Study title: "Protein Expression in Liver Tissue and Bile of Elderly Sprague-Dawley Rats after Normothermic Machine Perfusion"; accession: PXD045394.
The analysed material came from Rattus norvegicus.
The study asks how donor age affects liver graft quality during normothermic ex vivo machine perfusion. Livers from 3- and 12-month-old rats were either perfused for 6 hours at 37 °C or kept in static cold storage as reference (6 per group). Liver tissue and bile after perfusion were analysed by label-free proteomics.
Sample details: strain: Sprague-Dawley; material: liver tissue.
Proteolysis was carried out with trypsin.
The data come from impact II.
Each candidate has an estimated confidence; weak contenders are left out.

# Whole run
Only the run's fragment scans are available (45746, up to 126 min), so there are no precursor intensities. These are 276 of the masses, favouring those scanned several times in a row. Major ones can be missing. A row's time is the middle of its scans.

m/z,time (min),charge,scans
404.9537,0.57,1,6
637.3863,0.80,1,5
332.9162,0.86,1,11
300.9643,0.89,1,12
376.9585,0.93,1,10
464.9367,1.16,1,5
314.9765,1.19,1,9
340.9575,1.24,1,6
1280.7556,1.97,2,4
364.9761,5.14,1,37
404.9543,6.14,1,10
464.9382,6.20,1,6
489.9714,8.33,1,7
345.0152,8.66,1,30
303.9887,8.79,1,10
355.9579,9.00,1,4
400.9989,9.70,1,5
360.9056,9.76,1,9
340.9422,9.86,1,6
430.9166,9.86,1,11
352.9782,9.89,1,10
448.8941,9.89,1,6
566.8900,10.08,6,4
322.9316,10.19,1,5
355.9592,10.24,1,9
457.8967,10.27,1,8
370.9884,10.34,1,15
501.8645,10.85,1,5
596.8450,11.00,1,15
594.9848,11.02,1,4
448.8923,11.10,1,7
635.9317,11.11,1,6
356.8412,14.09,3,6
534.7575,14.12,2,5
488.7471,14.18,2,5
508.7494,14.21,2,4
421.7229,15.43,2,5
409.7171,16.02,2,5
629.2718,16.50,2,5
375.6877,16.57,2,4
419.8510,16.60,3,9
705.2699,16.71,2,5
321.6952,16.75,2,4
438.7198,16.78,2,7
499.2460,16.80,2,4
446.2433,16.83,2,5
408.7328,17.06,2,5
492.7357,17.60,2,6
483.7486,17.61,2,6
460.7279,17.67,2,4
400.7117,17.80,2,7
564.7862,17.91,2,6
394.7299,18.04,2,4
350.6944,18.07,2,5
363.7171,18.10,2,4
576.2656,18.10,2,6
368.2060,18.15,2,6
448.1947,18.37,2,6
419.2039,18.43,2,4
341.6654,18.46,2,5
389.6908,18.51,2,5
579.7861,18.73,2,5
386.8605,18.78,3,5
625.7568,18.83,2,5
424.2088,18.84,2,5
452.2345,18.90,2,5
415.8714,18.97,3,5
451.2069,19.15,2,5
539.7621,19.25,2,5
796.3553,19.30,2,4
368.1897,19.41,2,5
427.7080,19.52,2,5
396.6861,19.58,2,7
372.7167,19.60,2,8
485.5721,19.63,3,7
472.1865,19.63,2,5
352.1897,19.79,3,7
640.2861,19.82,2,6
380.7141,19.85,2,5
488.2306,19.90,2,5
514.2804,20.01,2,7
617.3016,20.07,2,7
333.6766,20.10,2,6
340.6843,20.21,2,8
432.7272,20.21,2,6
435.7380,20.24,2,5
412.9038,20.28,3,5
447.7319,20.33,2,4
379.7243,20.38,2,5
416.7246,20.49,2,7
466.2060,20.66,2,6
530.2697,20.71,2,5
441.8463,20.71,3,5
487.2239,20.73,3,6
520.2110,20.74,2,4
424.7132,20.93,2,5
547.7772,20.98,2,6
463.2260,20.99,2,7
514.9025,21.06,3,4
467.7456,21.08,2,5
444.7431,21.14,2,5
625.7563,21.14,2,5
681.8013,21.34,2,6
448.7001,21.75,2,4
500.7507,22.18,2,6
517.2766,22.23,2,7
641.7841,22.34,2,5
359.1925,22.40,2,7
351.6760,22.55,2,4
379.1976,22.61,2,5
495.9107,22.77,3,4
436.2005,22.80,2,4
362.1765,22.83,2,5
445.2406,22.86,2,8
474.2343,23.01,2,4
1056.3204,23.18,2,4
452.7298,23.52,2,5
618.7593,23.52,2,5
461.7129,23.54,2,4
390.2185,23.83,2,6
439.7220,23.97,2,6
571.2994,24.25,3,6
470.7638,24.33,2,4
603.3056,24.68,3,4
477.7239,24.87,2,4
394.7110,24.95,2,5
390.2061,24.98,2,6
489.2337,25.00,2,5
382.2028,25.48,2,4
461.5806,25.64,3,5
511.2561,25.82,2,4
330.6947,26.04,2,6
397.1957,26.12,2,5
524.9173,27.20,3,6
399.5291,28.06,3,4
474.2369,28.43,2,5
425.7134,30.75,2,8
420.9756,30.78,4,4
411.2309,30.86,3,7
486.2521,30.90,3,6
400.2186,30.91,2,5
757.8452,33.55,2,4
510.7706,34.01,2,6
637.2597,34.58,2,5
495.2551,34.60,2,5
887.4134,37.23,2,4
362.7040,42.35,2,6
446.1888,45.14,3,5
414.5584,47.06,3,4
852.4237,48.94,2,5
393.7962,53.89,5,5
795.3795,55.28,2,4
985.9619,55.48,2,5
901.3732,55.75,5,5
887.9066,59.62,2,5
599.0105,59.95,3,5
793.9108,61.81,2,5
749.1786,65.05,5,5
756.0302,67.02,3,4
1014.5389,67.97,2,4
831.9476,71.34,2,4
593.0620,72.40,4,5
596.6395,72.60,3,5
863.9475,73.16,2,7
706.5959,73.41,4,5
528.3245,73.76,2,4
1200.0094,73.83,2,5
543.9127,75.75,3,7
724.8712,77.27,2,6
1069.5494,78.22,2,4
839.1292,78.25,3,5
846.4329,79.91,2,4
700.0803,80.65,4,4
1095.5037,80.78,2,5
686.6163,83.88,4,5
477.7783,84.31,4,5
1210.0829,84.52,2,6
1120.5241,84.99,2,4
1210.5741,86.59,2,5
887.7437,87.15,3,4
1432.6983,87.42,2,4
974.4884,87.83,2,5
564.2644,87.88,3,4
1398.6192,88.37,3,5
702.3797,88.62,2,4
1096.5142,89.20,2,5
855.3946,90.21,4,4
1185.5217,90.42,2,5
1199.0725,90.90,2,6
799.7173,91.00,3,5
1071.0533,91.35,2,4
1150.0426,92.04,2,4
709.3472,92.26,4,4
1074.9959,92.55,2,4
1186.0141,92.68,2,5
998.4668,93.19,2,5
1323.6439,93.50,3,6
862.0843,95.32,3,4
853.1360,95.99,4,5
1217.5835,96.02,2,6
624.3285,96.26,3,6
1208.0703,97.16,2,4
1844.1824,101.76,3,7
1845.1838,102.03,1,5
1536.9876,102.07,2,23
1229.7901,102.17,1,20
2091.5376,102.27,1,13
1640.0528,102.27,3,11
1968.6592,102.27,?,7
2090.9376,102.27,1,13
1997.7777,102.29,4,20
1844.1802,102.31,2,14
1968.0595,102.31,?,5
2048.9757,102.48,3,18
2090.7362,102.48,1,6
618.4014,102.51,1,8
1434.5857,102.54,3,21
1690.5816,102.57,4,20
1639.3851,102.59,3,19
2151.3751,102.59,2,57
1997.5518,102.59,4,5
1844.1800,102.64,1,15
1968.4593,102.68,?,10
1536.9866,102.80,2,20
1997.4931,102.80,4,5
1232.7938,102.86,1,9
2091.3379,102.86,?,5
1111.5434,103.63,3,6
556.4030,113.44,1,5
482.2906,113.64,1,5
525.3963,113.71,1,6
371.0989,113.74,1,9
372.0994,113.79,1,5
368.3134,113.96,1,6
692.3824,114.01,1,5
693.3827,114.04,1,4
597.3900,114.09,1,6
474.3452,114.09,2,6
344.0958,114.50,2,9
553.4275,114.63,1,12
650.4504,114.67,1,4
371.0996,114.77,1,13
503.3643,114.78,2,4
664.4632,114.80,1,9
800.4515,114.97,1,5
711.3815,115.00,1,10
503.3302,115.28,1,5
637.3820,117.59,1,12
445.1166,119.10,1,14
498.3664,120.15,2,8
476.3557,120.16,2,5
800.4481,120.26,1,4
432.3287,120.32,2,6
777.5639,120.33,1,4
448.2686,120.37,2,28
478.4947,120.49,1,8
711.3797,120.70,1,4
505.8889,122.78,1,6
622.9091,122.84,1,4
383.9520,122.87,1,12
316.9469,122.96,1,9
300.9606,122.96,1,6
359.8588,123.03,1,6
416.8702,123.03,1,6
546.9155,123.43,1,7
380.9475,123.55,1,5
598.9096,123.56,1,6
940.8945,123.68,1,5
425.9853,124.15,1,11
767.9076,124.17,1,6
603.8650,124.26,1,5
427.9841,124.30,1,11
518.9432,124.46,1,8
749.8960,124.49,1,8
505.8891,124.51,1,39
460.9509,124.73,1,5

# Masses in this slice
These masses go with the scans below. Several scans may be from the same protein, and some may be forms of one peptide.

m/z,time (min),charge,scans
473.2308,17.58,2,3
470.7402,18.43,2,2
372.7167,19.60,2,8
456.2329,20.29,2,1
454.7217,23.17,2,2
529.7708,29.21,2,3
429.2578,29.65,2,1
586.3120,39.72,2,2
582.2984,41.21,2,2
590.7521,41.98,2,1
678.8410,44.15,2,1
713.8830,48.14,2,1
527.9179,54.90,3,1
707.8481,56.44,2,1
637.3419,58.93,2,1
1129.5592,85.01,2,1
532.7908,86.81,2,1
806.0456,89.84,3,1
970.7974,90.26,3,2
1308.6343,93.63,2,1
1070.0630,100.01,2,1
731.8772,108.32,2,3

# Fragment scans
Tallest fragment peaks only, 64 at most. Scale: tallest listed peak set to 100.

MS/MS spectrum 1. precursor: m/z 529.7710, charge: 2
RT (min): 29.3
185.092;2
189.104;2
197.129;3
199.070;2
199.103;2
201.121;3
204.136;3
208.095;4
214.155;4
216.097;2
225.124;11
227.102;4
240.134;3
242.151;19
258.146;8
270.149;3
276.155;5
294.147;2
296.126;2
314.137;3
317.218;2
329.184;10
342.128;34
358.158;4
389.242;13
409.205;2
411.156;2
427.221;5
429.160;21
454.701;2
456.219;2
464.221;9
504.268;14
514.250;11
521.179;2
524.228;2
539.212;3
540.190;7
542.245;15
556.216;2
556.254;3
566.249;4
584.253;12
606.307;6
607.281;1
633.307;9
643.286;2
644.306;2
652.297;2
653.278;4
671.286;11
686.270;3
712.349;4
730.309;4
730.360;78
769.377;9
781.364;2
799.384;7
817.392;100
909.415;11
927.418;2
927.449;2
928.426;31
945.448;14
Fragment ions: y2+ (276.155), y3+ (389.242), y4+ (504.268), y5+ (633.307), y6+ (730.360), y7+ (817.392), y7++ (409.205), y8+ (945.448), b2+ (242.151), b3+ (329.184), y2-H2O+ (258.146), y6-H2O+ (712.349), y7-H2O+ (799.384), y8-H2O+ (927.449), y8-NH3+ (928.426), y8-H2O++ (464.221), b2-NH3+ (225.124), b6-H2O+ (652.297), b6-NH3+ (653.278), a2+ (214.155), int SP (185.092), int QS (216.097), int PE (227.102), int SPE-H2O (296.126), int SPE (314.137), int PED (342.128), int SPED (429.160), int PEDLE (584.253)
Possible peptides:
1. IQSPEDLEK 0.99
From: Glutathione S-transferase alpha-2 (Gsta2, P04903) (or a close relative)

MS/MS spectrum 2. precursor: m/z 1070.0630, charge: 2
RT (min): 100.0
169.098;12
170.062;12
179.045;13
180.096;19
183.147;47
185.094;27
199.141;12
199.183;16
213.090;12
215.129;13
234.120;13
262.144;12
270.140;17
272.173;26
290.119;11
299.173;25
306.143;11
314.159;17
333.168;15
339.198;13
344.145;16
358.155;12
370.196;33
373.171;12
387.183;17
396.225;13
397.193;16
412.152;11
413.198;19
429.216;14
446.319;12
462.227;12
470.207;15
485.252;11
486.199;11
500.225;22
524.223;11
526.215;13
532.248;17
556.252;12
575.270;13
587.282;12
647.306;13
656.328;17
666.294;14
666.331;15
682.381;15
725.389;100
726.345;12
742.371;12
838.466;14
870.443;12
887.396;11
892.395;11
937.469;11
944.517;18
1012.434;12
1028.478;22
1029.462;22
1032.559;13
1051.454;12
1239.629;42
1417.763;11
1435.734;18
Fragment ions: y6+ (725.389), y7+ (838.466), b4-H2O+ (413.198), b7-H2O+ (742.371)
Possible peptides:
1. DLTTELSWELIIPPEVQR 0.60
From: ER membrane protein complex subunit 1 (Emc1, D4A994), if the peptide is right

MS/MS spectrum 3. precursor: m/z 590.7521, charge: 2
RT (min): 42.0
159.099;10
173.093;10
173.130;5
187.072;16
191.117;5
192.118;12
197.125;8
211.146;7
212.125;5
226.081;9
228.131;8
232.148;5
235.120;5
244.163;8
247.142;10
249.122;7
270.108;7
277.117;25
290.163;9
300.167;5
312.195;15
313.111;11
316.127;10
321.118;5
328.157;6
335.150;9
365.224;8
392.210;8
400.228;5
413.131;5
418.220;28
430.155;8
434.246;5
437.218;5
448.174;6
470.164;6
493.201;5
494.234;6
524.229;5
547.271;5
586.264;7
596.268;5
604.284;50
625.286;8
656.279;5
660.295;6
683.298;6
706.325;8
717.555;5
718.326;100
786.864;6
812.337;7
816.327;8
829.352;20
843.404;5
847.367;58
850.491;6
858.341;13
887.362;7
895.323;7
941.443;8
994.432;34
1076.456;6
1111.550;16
Fragment ions: y3+ (418.220), y4+ (547.271), y5+ (604.284), y6+ (718.326), y7+ (847.367), y8+ (994.432), b2+ (187.072), y5-H2O+ (586.264), y7-H2O+ (829.352), y9-H2O++ (524.229), b3-H2O+ (316.127), int FE-CO (249.122), int FE (277.117), int ENGE (430.155)
Possible peptides:
1. DAFENGEWGR 0.99
From: 10-formyltetrahydrofolate dehydrogenase (Aldh1l2, A0A8I5ZRH3)

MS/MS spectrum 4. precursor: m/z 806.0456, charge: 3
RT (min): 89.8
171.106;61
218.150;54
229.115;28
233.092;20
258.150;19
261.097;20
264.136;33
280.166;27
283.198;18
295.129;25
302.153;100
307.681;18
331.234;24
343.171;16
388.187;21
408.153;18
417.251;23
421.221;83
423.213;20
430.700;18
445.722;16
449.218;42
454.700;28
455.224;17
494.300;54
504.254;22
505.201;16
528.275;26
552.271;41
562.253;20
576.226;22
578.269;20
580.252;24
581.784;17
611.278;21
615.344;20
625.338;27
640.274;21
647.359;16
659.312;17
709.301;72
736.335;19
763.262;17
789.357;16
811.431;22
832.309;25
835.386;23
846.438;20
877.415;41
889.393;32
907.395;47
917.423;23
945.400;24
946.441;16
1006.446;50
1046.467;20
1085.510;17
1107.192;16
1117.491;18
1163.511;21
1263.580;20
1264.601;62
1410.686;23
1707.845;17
Fragment ions: y2+ (218.150), y3+ (331.234), y4+ (494.300), y5+ (625.338), y7+ (877.415), y8+ (1006.446), y10++ (581.784), y11+ (1263.580), y15+ (1707.845), b3+ (302.153), b4+ (449.218), b5+ (580.252), b6+ (709.301), b8+ (907.395), b13+ (1410.686), y7-NH3++ (430.700), b5-H2O+ (562.253), b8-H2O+ (889.393), a4+ (421.221)
Possible peptides:
1. PGFFMEPTVFTGVEDHMYLAK 0.99
From: 10-formyltetrahydrofolate dehydrogenase (Aldh1l2, A0A8I5ZRH3)

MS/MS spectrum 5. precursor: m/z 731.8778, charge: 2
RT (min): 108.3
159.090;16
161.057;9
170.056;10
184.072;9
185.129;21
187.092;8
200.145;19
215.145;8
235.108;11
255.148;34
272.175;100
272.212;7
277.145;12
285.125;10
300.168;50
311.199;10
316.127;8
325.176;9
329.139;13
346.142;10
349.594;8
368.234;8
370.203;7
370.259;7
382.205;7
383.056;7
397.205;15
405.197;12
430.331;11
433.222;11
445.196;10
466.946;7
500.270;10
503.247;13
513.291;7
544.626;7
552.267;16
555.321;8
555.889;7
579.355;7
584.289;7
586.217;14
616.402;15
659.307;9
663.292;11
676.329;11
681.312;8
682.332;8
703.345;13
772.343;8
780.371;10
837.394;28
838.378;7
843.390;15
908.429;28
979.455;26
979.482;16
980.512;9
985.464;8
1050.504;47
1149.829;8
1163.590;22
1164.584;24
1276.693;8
Fragment ions: y3+ (405.197), y4+ (552.267), y5+ (681.312), y6+ (780.371), y7+ (837.394), y8+ (908.429), y9+ (979.482), y10+ (1050.504), y11+ (1163.590), y12+ (1276.693), b2+ (300.168), b5+ (555.321), y5-H2O+ (663.292), a2+ (272.175), int LA (185.129), W immonium (159.090), y11+ iso1 (1164.584)
Possible peptides:
1. WLLAAAGVEFEEK 0.99
From: Glutathione S-transferase alpha-2 (Gsta2, P04903)

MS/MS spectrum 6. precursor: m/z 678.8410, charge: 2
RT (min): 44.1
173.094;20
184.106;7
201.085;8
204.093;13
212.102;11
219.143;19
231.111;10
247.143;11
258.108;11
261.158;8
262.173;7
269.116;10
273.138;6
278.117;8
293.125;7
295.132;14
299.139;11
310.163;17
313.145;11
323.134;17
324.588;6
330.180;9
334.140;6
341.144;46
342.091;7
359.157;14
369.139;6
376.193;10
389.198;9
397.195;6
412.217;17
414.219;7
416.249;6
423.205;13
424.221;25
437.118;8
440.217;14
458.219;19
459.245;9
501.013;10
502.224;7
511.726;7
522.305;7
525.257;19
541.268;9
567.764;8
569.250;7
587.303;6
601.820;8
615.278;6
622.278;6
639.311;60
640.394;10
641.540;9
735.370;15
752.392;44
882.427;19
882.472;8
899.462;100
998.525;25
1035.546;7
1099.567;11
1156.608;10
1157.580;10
Fragment ions: y2+ (261.158), y3+ (424.221), y4+ (525.257), y5+ (639.311), y6+ (752.392), y7+ (899.462), y8+ (998.525), y9+ (1099.567), y10+ (1156.608), b2+ (201.085), b3+ (258.108), b4+ (359.157), b5+ (458.219), y5-NH3+ (622.278), y6-NH3+ (735.370), y7-NH3+ (882.427), b4-H2O+ (341.144), b5-H2O+ (440.217), a2+ (173.094), int VF (247.143)
Possible peptides:
1. EAGTVFINTYNK 0.99
From: 10-formyltetrahydrofolate dehydrogenase (Aldh1l2, A0A8I5ZRH3)

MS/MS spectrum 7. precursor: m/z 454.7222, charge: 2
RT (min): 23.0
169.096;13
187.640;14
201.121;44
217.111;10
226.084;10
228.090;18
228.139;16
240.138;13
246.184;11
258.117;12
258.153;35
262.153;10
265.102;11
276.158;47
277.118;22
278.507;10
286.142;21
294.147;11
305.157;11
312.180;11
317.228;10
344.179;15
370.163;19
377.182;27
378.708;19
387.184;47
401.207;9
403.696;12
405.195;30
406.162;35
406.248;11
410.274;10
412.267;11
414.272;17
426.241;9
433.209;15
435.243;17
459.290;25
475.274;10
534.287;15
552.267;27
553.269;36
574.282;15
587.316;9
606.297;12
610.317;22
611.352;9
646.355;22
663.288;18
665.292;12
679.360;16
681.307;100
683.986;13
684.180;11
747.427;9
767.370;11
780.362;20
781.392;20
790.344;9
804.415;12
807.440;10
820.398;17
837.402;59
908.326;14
Against scan 5, this peptide measures about 554.31 Da lighter. Shared peaks include that scan's y3+, y4+, y5+, y6+ and y7+.
Fragment ions: y2+ (276.158), y3+ (405.195), y4+ (552.267), y5+ (681.307), y6+ (780.362), y7+ (837.402), y3-H2O+ (387.184), y5-H2O+ (663.288), int GVE (286.142), int EFE (406.162), int GVEF (433.209)
Possible peptides:
1. AGVEFEEK 0.99
From: Glutathione S-transferase alpha-2 (Gsta2, P04903)

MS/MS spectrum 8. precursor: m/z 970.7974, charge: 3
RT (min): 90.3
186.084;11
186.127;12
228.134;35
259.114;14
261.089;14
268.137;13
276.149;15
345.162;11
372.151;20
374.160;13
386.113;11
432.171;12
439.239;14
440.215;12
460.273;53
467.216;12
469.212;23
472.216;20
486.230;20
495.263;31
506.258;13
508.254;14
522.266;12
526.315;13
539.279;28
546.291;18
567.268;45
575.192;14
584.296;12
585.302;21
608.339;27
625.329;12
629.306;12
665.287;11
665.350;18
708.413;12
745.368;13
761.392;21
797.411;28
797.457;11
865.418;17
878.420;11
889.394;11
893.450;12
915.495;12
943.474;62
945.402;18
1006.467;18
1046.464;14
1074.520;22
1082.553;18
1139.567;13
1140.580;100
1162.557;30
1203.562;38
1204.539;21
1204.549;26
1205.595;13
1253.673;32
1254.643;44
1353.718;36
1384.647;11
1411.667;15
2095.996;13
Compared with scan 4, the neutral mass is about 494.26 Da heavier. Shared peaks include that scan's y8+. Shifted by that mass: scan 4's b4+ to 943.474 (b8+ here), b5+ to 1074.520 (b9+ here), b6+ to 1203.562 (b10+ here).
Fragment ions: y8+ (1006.467), y10+ (1162.557), b4+ (495.263), b8+ (943.474), b9+ (1074.520), b10+ (1203.562), y6-NH3+ (745.368), b12-NH3+ (1384.647)
Possible peptides:
1. [Gln->pyro-Glu]-QVQRPGFFMEPTVFTGVEDHMYLAK 0.90
From: 10-formyltetrahydrofolate dehydrogenase (Aldh1l2, A0A8I5ZRH3)

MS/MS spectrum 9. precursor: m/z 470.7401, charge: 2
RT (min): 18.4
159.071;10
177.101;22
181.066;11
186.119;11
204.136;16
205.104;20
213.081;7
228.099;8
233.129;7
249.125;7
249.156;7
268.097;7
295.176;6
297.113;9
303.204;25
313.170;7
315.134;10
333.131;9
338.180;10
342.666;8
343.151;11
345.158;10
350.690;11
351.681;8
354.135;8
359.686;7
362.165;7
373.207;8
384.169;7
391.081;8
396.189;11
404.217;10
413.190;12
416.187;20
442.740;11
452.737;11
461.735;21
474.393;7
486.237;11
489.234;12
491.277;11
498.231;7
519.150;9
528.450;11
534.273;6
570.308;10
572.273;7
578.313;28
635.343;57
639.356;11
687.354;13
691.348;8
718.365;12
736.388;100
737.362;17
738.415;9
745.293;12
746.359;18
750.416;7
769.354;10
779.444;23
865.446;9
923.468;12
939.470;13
Fragment ions: y2+ (204.136), y3+ (303.204), y5+ (491.277), y6+ (578.313), y7+ (635.343), y8+ (736.388), b8+ (737.362), y4-NH3+ (373.207), y8-H2O+ (718.365), y8-H2O++ (359.686), y9-H2O+ (865.446), b4-H2O+ (345.158), a2+ (177.101), precursor-H2O++ (461.735)
Possible peptides:
1. GFTGSTSVGK 0.99
From: 10-formyltetrahydrofolate dehydrogenase (Aldh1l2, A0A8I5ZRH3)

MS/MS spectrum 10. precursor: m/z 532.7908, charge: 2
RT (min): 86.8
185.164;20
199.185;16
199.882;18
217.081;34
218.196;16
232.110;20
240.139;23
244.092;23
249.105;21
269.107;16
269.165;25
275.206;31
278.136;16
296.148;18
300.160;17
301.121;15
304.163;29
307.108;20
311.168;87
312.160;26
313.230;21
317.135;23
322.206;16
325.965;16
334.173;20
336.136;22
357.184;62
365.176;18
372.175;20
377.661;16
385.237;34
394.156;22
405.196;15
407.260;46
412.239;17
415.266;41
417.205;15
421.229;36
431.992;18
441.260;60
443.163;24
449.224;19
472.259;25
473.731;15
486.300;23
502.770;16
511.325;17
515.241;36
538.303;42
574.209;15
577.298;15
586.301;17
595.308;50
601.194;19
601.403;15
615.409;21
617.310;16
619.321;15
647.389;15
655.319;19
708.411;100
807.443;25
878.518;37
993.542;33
Fragment ions: y3+ (407.260), y4+ (538.303), y6+ (708.411), y8+ (878.518), y9+ (993.542), b3+ (244.092), b4+ (357.184), int GMF (336.136), int LGMF (449.224)
Possible peptides:
1. ADGLLGMFLK 0.99
From: ER membrane protein complex subunit 1 (Emc1, D4A994)

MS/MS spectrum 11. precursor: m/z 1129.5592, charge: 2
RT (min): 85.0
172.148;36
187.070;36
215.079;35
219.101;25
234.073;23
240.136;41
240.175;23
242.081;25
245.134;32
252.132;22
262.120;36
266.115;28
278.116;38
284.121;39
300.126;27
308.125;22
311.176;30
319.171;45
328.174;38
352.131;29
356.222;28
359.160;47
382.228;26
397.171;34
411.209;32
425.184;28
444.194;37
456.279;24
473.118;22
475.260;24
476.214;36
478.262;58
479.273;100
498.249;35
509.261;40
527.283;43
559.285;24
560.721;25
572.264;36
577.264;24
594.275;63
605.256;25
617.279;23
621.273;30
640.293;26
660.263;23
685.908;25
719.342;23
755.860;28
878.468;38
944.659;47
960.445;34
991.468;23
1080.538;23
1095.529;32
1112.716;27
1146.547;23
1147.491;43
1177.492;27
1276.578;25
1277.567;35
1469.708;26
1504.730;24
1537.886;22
Fragment ions: y3+ (319.171), y9+ (960.445), y15+ (1469.708), b6-H2O+ (527.283)
Possible peptides:
1. LSSISGIMGPGLNAIMGPQDGSR 0.60
From: ATP-binding cassette, subfamily G (WHITE), member 3 (Abcg3l1, D4A896), if the peptide is right

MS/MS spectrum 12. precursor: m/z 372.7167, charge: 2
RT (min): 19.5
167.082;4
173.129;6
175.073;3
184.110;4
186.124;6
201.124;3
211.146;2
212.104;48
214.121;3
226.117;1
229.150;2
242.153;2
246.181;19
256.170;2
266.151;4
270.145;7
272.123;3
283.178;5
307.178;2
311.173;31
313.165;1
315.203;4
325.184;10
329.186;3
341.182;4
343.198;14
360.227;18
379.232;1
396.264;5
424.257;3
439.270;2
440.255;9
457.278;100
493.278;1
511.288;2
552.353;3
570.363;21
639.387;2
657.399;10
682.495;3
Fragment ions: y2+ (246.181), y3+ (360.227), y4+ (457.278), y5+ (570.363), y6+ (657.399), b2+ (175.073), y3-NH3+ (343.198), y4-H2O+ (439.270), y4-NH3+ (440.255), y6-H2O+ (639.387), b3-H2O+ (270.145), int SL-CO (173.129), int PN-CO (184.110), int NV-CO (186.124), int SL (201.124), int LP (211.146), int PN (212.104), int NV (214.121), int PNV (311.173), int LPNV (424.257)
Possible peptides:
1. SSLPNVK 0.99
From: Glutathione S-transferase alpha-2 (Gsta2, P04903) (or a close relative)

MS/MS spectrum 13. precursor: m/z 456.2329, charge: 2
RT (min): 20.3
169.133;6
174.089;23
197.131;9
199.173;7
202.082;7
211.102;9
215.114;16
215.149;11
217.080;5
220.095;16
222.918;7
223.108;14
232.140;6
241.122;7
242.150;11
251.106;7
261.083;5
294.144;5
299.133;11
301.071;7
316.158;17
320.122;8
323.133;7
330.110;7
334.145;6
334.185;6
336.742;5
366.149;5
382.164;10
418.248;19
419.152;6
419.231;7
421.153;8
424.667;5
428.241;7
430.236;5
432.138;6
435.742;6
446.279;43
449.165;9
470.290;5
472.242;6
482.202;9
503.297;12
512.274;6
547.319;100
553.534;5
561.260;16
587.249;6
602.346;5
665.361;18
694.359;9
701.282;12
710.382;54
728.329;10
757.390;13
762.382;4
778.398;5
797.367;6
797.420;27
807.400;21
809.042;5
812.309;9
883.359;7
Fragment ions: y2+ (232.140), y5+ (547.319), y6+ (710.382), y7+ (797.420), b2+ (202.082), y2-NH3+ (215.114), y3-NH3+ (316.158), b4-NH3+ (449.165), b5-H2O+ (561.260), a2+ (174.089)
Possible peptides:
1. NSYTLTGR 0.99
From: ATP synthase F(0) complex subunit k, mitochondrial (Atp5mk, Q9JJW3)

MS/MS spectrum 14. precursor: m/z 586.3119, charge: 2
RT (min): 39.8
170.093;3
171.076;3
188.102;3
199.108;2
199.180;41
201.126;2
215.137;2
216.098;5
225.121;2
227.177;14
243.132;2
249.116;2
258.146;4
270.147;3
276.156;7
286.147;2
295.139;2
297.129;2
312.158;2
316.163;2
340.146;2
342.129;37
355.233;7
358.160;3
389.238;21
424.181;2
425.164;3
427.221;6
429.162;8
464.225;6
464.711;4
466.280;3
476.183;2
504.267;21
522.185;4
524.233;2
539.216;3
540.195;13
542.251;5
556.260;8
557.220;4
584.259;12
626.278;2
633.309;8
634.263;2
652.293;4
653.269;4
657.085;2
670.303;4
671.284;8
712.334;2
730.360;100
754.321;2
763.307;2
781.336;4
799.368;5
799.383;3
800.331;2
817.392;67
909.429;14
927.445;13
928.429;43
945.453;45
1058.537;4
Against scan 1, the neutral mass is about 113.08 Da heavier. Recurring here: that scan's y2+, y3+, y4+, y5+, y6+, y7+ and y8+. Shifted by that mass: that scan's b2+ to 355.233 (b3+ here).
Fragment ions: y2+ (276.156), y3+ (389.238), y4+ (504.267), y5+ (633.309), y6+ (730.360), y7+ (817.392), y8+ (945.453), y9+ (1058.537), b2+ (227.177), b3+ (355.233), y2-H2O+ (258.146), y7-H2O+ (799.383), y8-H2O+ (927.445), y8-NH3+ (928.429), y8-H2O++ (464.225), y8-NH3++ (464.711), a2+ (199.180), int QS-CO (188.102), int LE-CO (215.137), int QS (216.098), int LE (243.132), int PED (342.129), int EDL (358.160), int SPED (429.162), int PEDLE (584.259)
Possible peptides:
1. LIQSPEDLEK 0.99
From: Glutathione S-transferase alpha-2 (Gsta2, P04903)

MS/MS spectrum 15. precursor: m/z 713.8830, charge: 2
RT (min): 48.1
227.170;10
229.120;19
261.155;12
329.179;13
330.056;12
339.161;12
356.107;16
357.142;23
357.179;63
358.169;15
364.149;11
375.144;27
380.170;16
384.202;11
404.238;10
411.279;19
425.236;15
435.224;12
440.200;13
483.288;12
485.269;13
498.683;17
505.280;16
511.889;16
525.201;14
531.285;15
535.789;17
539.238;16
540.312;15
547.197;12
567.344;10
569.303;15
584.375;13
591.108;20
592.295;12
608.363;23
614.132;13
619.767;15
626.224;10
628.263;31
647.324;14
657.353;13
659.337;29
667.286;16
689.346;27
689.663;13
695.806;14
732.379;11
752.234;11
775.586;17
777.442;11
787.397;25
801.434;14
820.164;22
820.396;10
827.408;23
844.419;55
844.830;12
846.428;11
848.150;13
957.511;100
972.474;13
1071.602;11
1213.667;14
Fragment ions: y4+ (531.285), y5+ (659.337), y6+ (787.397), y7+ (844.419), y8+ (957.511), y11++ (657.353), b2+ (229.120), b3+ (357.179), y7-NH3+ (827.408), b3-H2O+ (339.161), a3+ (329.179)
Possible peptides:
1. LDQLLGQQQLDR 0.50
2. LDQILGQQQLDR 0.50
I/L variants: identical fragment masses.
From: ATP-binding cassette, subfamily G (WHITE), member 3 (Abcg3l1, D4A896)

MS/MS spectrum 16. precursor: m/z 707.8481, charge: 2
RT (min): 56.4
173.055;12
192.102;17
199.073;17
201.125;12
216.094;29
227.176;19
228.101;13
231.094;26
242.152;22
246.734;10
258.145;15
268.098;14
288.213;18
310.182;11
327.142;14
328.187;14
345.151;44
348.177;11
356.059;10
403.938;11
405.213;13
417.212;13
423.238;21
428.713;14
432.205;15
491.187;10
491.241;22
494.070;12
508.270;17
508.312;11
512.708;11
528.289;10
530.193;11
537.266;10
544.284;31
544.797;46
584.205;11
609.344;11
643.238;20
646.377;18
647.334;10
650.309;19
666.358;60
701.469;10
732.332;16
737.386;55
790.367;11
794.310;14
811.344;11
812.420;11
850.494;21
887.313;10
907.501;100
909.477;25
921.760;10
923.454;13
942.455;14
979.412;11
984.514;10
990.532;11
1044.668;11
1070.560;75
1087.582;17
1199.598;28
Fragment ions: y3+ (423.238), y6+ (666.358), y7+ (737.386), y8+ (850.494), y9+ (907.501), y10+ (1070.560), y11+ (1199.598), b2-NH3+ (199.073), b4-NH3+ (491.187), b7-NH3+ (732.332), int GLA (242.152), int YGLA (405.213)
Possible peptides:
1. NTEYGLASGVFTR 0.99
From: 10-formyltetrahydrofolate dehydrogenase (Aldh1l2, A0A8I5ZRH3)

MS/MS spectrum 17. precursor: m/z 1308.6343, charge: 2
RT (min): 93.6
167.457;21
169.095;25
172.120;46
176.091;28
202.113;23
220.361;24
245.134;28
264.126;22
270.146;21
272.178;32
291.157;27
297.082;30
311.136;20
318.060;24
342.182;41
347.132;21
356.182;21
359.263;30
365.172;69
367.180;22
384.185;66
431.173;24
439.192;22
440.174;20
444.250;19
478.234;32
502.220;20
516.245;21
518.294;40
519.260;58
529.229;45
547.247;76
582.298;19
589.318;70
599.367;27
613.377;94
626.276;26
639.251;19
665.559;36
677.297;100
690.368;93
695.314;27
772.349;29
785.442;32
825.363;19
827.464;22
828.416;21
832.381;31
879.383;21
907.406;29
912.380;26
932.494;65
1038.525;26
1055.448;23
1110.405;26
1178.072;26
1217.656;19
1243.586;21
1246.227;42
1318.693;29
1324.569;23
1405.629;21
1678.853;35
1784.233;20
Fragment ions: y5+ (589.318), y6+ (690.368), y8+ (932.494), y11+ (1217.656), y12+ (1318.693), y16+ (1678.853), b2+ (245.134), b3+ (342.182), y7-H2O+ (785.442), y22-NH3++ (1178.072), int PASQ (384.185), int PASQY (547.247)
Possible peptides:
1. MIPASQYFSSGETSVVELTAEELK 0.90
From: 10-formyltetrahydrofolate dehydrogenase (Aldh1l2, A0A8I5ZRH3)

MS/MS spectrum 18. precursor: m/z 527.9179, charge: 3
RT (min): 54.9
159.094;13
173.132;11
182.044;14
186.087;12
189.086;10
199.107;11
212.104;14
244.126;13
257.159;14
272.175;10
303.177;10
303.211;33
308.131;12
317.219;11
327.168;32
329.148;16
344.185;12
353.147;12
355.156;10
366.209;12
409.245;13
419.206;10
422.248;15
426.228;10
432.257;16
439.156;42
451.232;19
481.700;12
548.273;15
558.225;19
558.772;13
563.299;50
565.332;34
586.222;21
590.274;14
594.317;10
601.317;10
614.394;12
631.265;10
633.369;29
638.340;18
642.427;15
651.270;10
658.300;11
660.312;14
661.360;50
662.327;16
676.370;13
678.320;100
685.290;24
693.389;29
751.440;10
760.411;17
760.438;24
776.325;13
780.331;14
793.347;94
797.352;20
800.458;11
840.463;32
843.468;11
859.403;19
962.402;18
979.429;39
Fragment ions: y3+ (317.219), y5+ (565.332), y6+ (693.389), y7+ (840.463), b4+ (355.156), y6-NH3+ (676.370)
Possible peptides:
1. AGPESDGQFQFTGIK 0.90
From: ATP synthase F(0) complex subunit k, mitochondrial (Atp5mk, Q9JJW3)

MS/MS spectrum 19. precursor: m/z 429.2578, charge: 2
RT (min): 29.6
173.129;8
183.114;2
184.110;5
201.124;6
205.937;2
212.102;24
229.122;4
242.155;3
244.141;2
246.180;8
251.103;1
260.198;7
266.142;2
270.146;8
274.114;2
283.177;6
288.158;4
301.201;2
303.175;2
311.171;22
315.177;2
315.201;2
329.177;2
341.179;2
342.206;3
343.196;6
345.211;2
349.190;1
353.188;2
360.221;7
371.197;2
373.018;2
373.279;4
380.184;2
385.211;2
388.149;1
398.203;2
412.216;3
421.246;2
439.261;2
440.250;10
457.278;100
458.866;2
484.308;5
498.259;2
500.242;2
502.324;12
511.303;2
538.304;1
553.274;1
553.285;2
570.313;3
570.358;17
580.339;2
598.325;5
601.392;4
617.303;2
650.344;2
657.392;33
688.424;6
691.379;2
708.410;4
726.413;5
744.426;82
Compared with scan 12, the neutral mass is about 113.08 Da heavier. Recurring here: scan 12's y2+, y3+, y4+, y5+ and y6+. Shifted by that mass: scan 12's b2+ to 288.158 (b3+ here).
Fragment ions: y2+ (246.180), y3+ (360.221), y4+ (457.278), y5+ (570.358), y6+ (657.392), y7+ (744.426), b2+ (201.124), b3+ (288.158), y3-NH3+ (343.196), y4-NH3+ (440.250), y7-H2O+ (726.413), b2-H2O+ (183.114), b3-H2O+ (270.146), a2+ (173.129), int PN (212.102), int PNV (311.171), int SSLP (385.211), int SLPN (412.216)
Possible peptides:
1. ISSLPNVK 0.99
From: Glutathione S-transferase alpha-2 (Gsta2, P04903) (or a close relative)

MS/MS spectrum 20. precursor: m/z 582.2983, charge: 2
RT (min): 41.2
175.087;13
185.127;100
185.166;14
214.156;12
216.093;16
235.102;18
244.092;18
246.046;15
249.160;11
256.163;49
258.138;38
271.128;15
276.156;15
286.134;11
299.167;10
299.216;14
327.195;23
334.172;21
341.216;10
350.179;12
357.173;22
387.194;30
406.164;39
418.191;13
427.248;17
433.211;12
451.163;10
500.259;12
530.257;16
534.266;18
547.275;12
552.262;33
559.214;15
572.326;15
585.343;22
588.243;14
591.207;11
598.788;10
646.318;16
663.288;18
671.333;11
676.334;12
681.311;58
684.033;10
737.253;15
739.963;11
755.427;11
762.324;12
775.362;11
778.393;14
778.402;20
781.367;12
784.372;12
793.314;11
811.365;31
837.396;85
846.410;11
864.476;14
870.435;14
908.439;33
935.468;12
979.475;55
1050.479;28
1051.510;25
Compared with scan 7, the neutral mass is about 255.15 Da heavier. Shared peaks include that scan's y2+, y4+, y5+ and y7+.
Fragment ions: y2+ (276.156), y4+ (552.262), y5+ (681.311), y7+ (837.396), y8+ (908.439), y9+ (979.475), b2+ (185.127), b3+ (256.163), y3-H2O+ (387.194), y4-H2O+ (534.266), y5-H2O+ (663.288), b9-H2O+ (870.435)
Possible peptides:
1. LAAAGVEFEEK 0.99
From: Glutathione S-transferase alpha-2 (Gsta2, P04903)

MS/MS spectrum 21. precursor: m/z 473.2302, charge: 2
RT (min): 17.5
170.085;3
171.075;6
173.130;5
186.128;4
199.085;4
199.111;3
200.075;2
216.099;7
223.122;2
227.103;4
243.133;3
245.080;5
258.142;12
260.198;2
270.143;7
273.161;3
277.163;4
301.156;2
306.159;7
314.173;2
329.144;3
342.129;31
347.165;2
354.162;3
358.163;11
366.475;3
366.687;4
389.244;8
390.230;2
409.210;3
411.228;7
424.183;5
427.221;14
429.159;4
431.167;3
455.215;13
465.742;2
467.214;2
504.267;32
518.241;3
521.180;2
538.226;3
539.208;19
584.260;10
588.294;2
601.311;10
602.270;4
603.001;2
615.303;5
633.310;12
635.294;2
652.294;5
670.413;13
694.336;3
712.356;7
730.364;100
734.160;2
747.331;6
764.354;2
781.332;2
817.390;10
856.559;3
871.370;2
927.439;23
Against scan 1, the neutral mass is about 113.08 Da lighter. Shared peaks include scan 1's y3+, y4+, y5+, y6+ and y7+. Shifted by that mass: scan 1's b3+ to 216.099 (b2+ here).
Fragment ions: y3+ (389.244), y4+ (504.267), y5+ (633.310), y6+ (730.364), y7+ (817.390), b2+ (216.099), y2-H2O+ (258.142), y5-H2O+ (615.303), y6-H2O+ (712.356), b4-H2O+ (424.183), b5-H2O+ (539.208), b6-H2O+ (652.294), b7-H2O+ (781.332), int PE (227.103), int LE (243.133), int PED (342.129), int EDL (358.163), int SPED (429.159), int PEDL (455.215), int PEDLE (584.260)
Possible peptides:
1. QSPEDLEK 0.99
From: Glutathione S-transferase alpha-2 (Gsta2, P04903) (or a close relative)

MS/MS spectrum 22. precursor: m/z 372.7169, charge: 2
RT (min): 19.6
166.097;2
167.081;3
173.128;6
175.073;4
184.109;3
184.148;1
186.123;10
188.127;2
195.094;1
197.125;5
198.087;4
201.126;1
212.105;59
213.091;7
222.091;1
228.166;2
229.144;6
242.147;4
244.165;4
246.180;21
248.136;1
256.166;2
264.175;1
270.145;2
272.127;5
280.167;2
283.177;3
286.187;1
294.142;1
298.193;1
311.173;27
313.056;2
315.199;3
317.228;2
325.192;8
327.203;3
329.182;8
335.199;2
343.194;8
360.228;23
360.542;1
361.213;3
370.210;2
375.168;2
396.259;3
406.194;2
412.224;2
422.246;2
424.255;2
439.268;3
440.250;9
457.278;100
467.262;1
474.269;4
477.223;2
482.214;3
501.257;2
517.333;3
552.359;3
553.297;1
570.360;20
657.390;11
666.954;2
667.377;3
Same precursor as scan 12 and at about the same time. Recurring here: that scan's b2+, y2+, y3+, y4+, y5+ and y6+.
Fragment ions: y2+ (246.180), y3+ (360.228), y4+ (457.278), y4++ (229.144), y5+ (570.360), y6+ (657.390), b2+ (175.073), y3-NH3+ (343.194), y4-H2O+ (439.268), y4-NH3+ (440.250), b3-H2O+ (270.145), int PN-CO (184.109), int PN (212.105), int PNV (311.173), int LPNV (424.255)
Possible peptides:
1. SSLPNVK 0.99
From: Glutathione S-transferase alpha-2 (Gsta2, P04903) (or a close relative)

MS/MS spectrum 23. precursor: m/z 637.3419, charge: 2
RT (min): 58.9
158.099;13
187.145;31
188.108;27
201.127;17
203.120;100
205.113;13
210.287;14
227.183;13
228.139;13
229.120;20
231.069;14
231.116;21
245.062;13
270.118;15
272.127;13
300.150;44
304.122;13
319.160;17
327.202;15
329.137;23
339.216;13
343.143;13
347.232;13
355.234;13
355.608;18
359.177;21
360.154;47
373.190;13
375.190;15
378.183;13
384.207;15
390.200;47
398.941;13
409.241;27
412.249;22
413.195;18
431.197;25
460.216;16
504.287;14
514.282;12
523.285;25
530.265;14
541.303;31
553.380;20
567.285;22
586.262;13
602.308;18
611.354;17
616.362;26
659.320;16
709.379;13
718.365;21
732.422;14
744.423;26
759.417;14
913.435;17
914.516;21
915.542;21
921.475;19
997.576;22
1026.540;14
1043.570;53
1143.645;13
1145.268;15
Fragment ions: y3+ (319.160), y4+ (390.200), y6+ (616.362), y7+ (744.423), y9+ (914.516), y10+ (1043.570), b2+ (231.116), b3+ (360.154), b4+ (431.197), b5+ (530.265), y10-NH3+ (1026.540), a2+ (203.120), int QLI (355.234)
Possible peptides:
1. MVEAVQLIADGK 0.99
From: 10-formyltetrahydrofolate dehydrogenase (Aldh1l2, A0A8I5ZRH3)

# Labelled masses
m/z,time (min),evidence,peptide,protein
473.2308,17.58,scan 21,QSPEDLEK,Gsta2 (or a close relative)
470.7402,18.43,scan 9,GFTGSTSVGK,Aldh1l2
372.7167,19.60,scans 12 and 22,SSLPNVK,Gsta2 (or a close relative)
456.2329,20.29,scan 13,NSYTLTGR,Atp5mk
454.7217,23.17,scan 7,AGVEFEEK,Gsta2
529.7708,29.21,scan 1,IQSPEDLEK,Gsta2 (or a close relative)
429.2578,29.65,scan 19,ISSLPNVK,Gsta2 (or a close relative)
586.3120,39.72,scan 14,LIQSPEDLEK,Gsta2
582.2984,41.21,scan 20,LAAAGVEFEEK,Gsta2
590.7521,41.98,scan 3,DAFENGEWGR,Aldh1l2
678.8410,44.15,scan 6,EAGTVFINTYNK,Aldh1l2
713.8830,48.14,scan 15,LDQLLGQQQLDR (I or L uncertain),Abcg3l1
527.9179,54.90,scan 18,AGPESDGQFQFTGIK,Atp5mk
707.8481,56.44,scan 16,NTEYGLASGVFTR,Aldh1l2
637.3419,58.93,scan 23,MVEAVQLIADGK,Aldh1l2
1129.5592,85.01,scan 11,LSSISGIMGPGLNAIMGPQDGSR (uncertain),"Abcg3l1, if the peptide is right"
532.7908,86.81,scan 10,ADGLLGMFLK,Emc1
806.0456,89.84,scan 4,PGFFMEPTVFTGVEDHMYLAK,Aldh1l2
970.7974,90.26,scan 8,[Gln->pyro-Glu]-QVQRPGFFMEPTVFTGVEDHMYLAK,Aldh1l2
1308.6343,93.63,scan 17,MIPASQYFSSGETSVVELTAEELK,Aldh1l2
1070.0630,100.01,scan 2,DLTTELSWELIIPPEVQR (uncertain),"Emc1, if the peptide is right"
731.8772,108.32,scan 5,WLLAAAGVEFEEK,Gsta2

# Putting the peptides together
- Scans 1, 5, 7, 12, 14, 19, 20, 21 and 22: 8 peptides of Glutathione S-transferase alpha-2 (Gsta2, P04903). These scans cover residues 21-43 and 188-195 of its 222 residues. 4 of the peptides could also come from a close relative.
- Scans 3, 4, 6, 8, 9, 16, 17 and 23: 8 peptides of 10-formyltetrahydrofolate dehydrogenase (Aldh1l2, A0A8I5ZRH3). These scans cover residues 198-209, 320-343, 491-500, 668-677, 799-823, 850-862 and 875-886 of its 923 residues.
- Scans 13 and 18: 2 peptides of ATP synthase F(0) complex subunit k, mitochondrial (Atp5mk, Q9JJW3). These scans cover residues 2-16 and 20-27 of its 58 residues.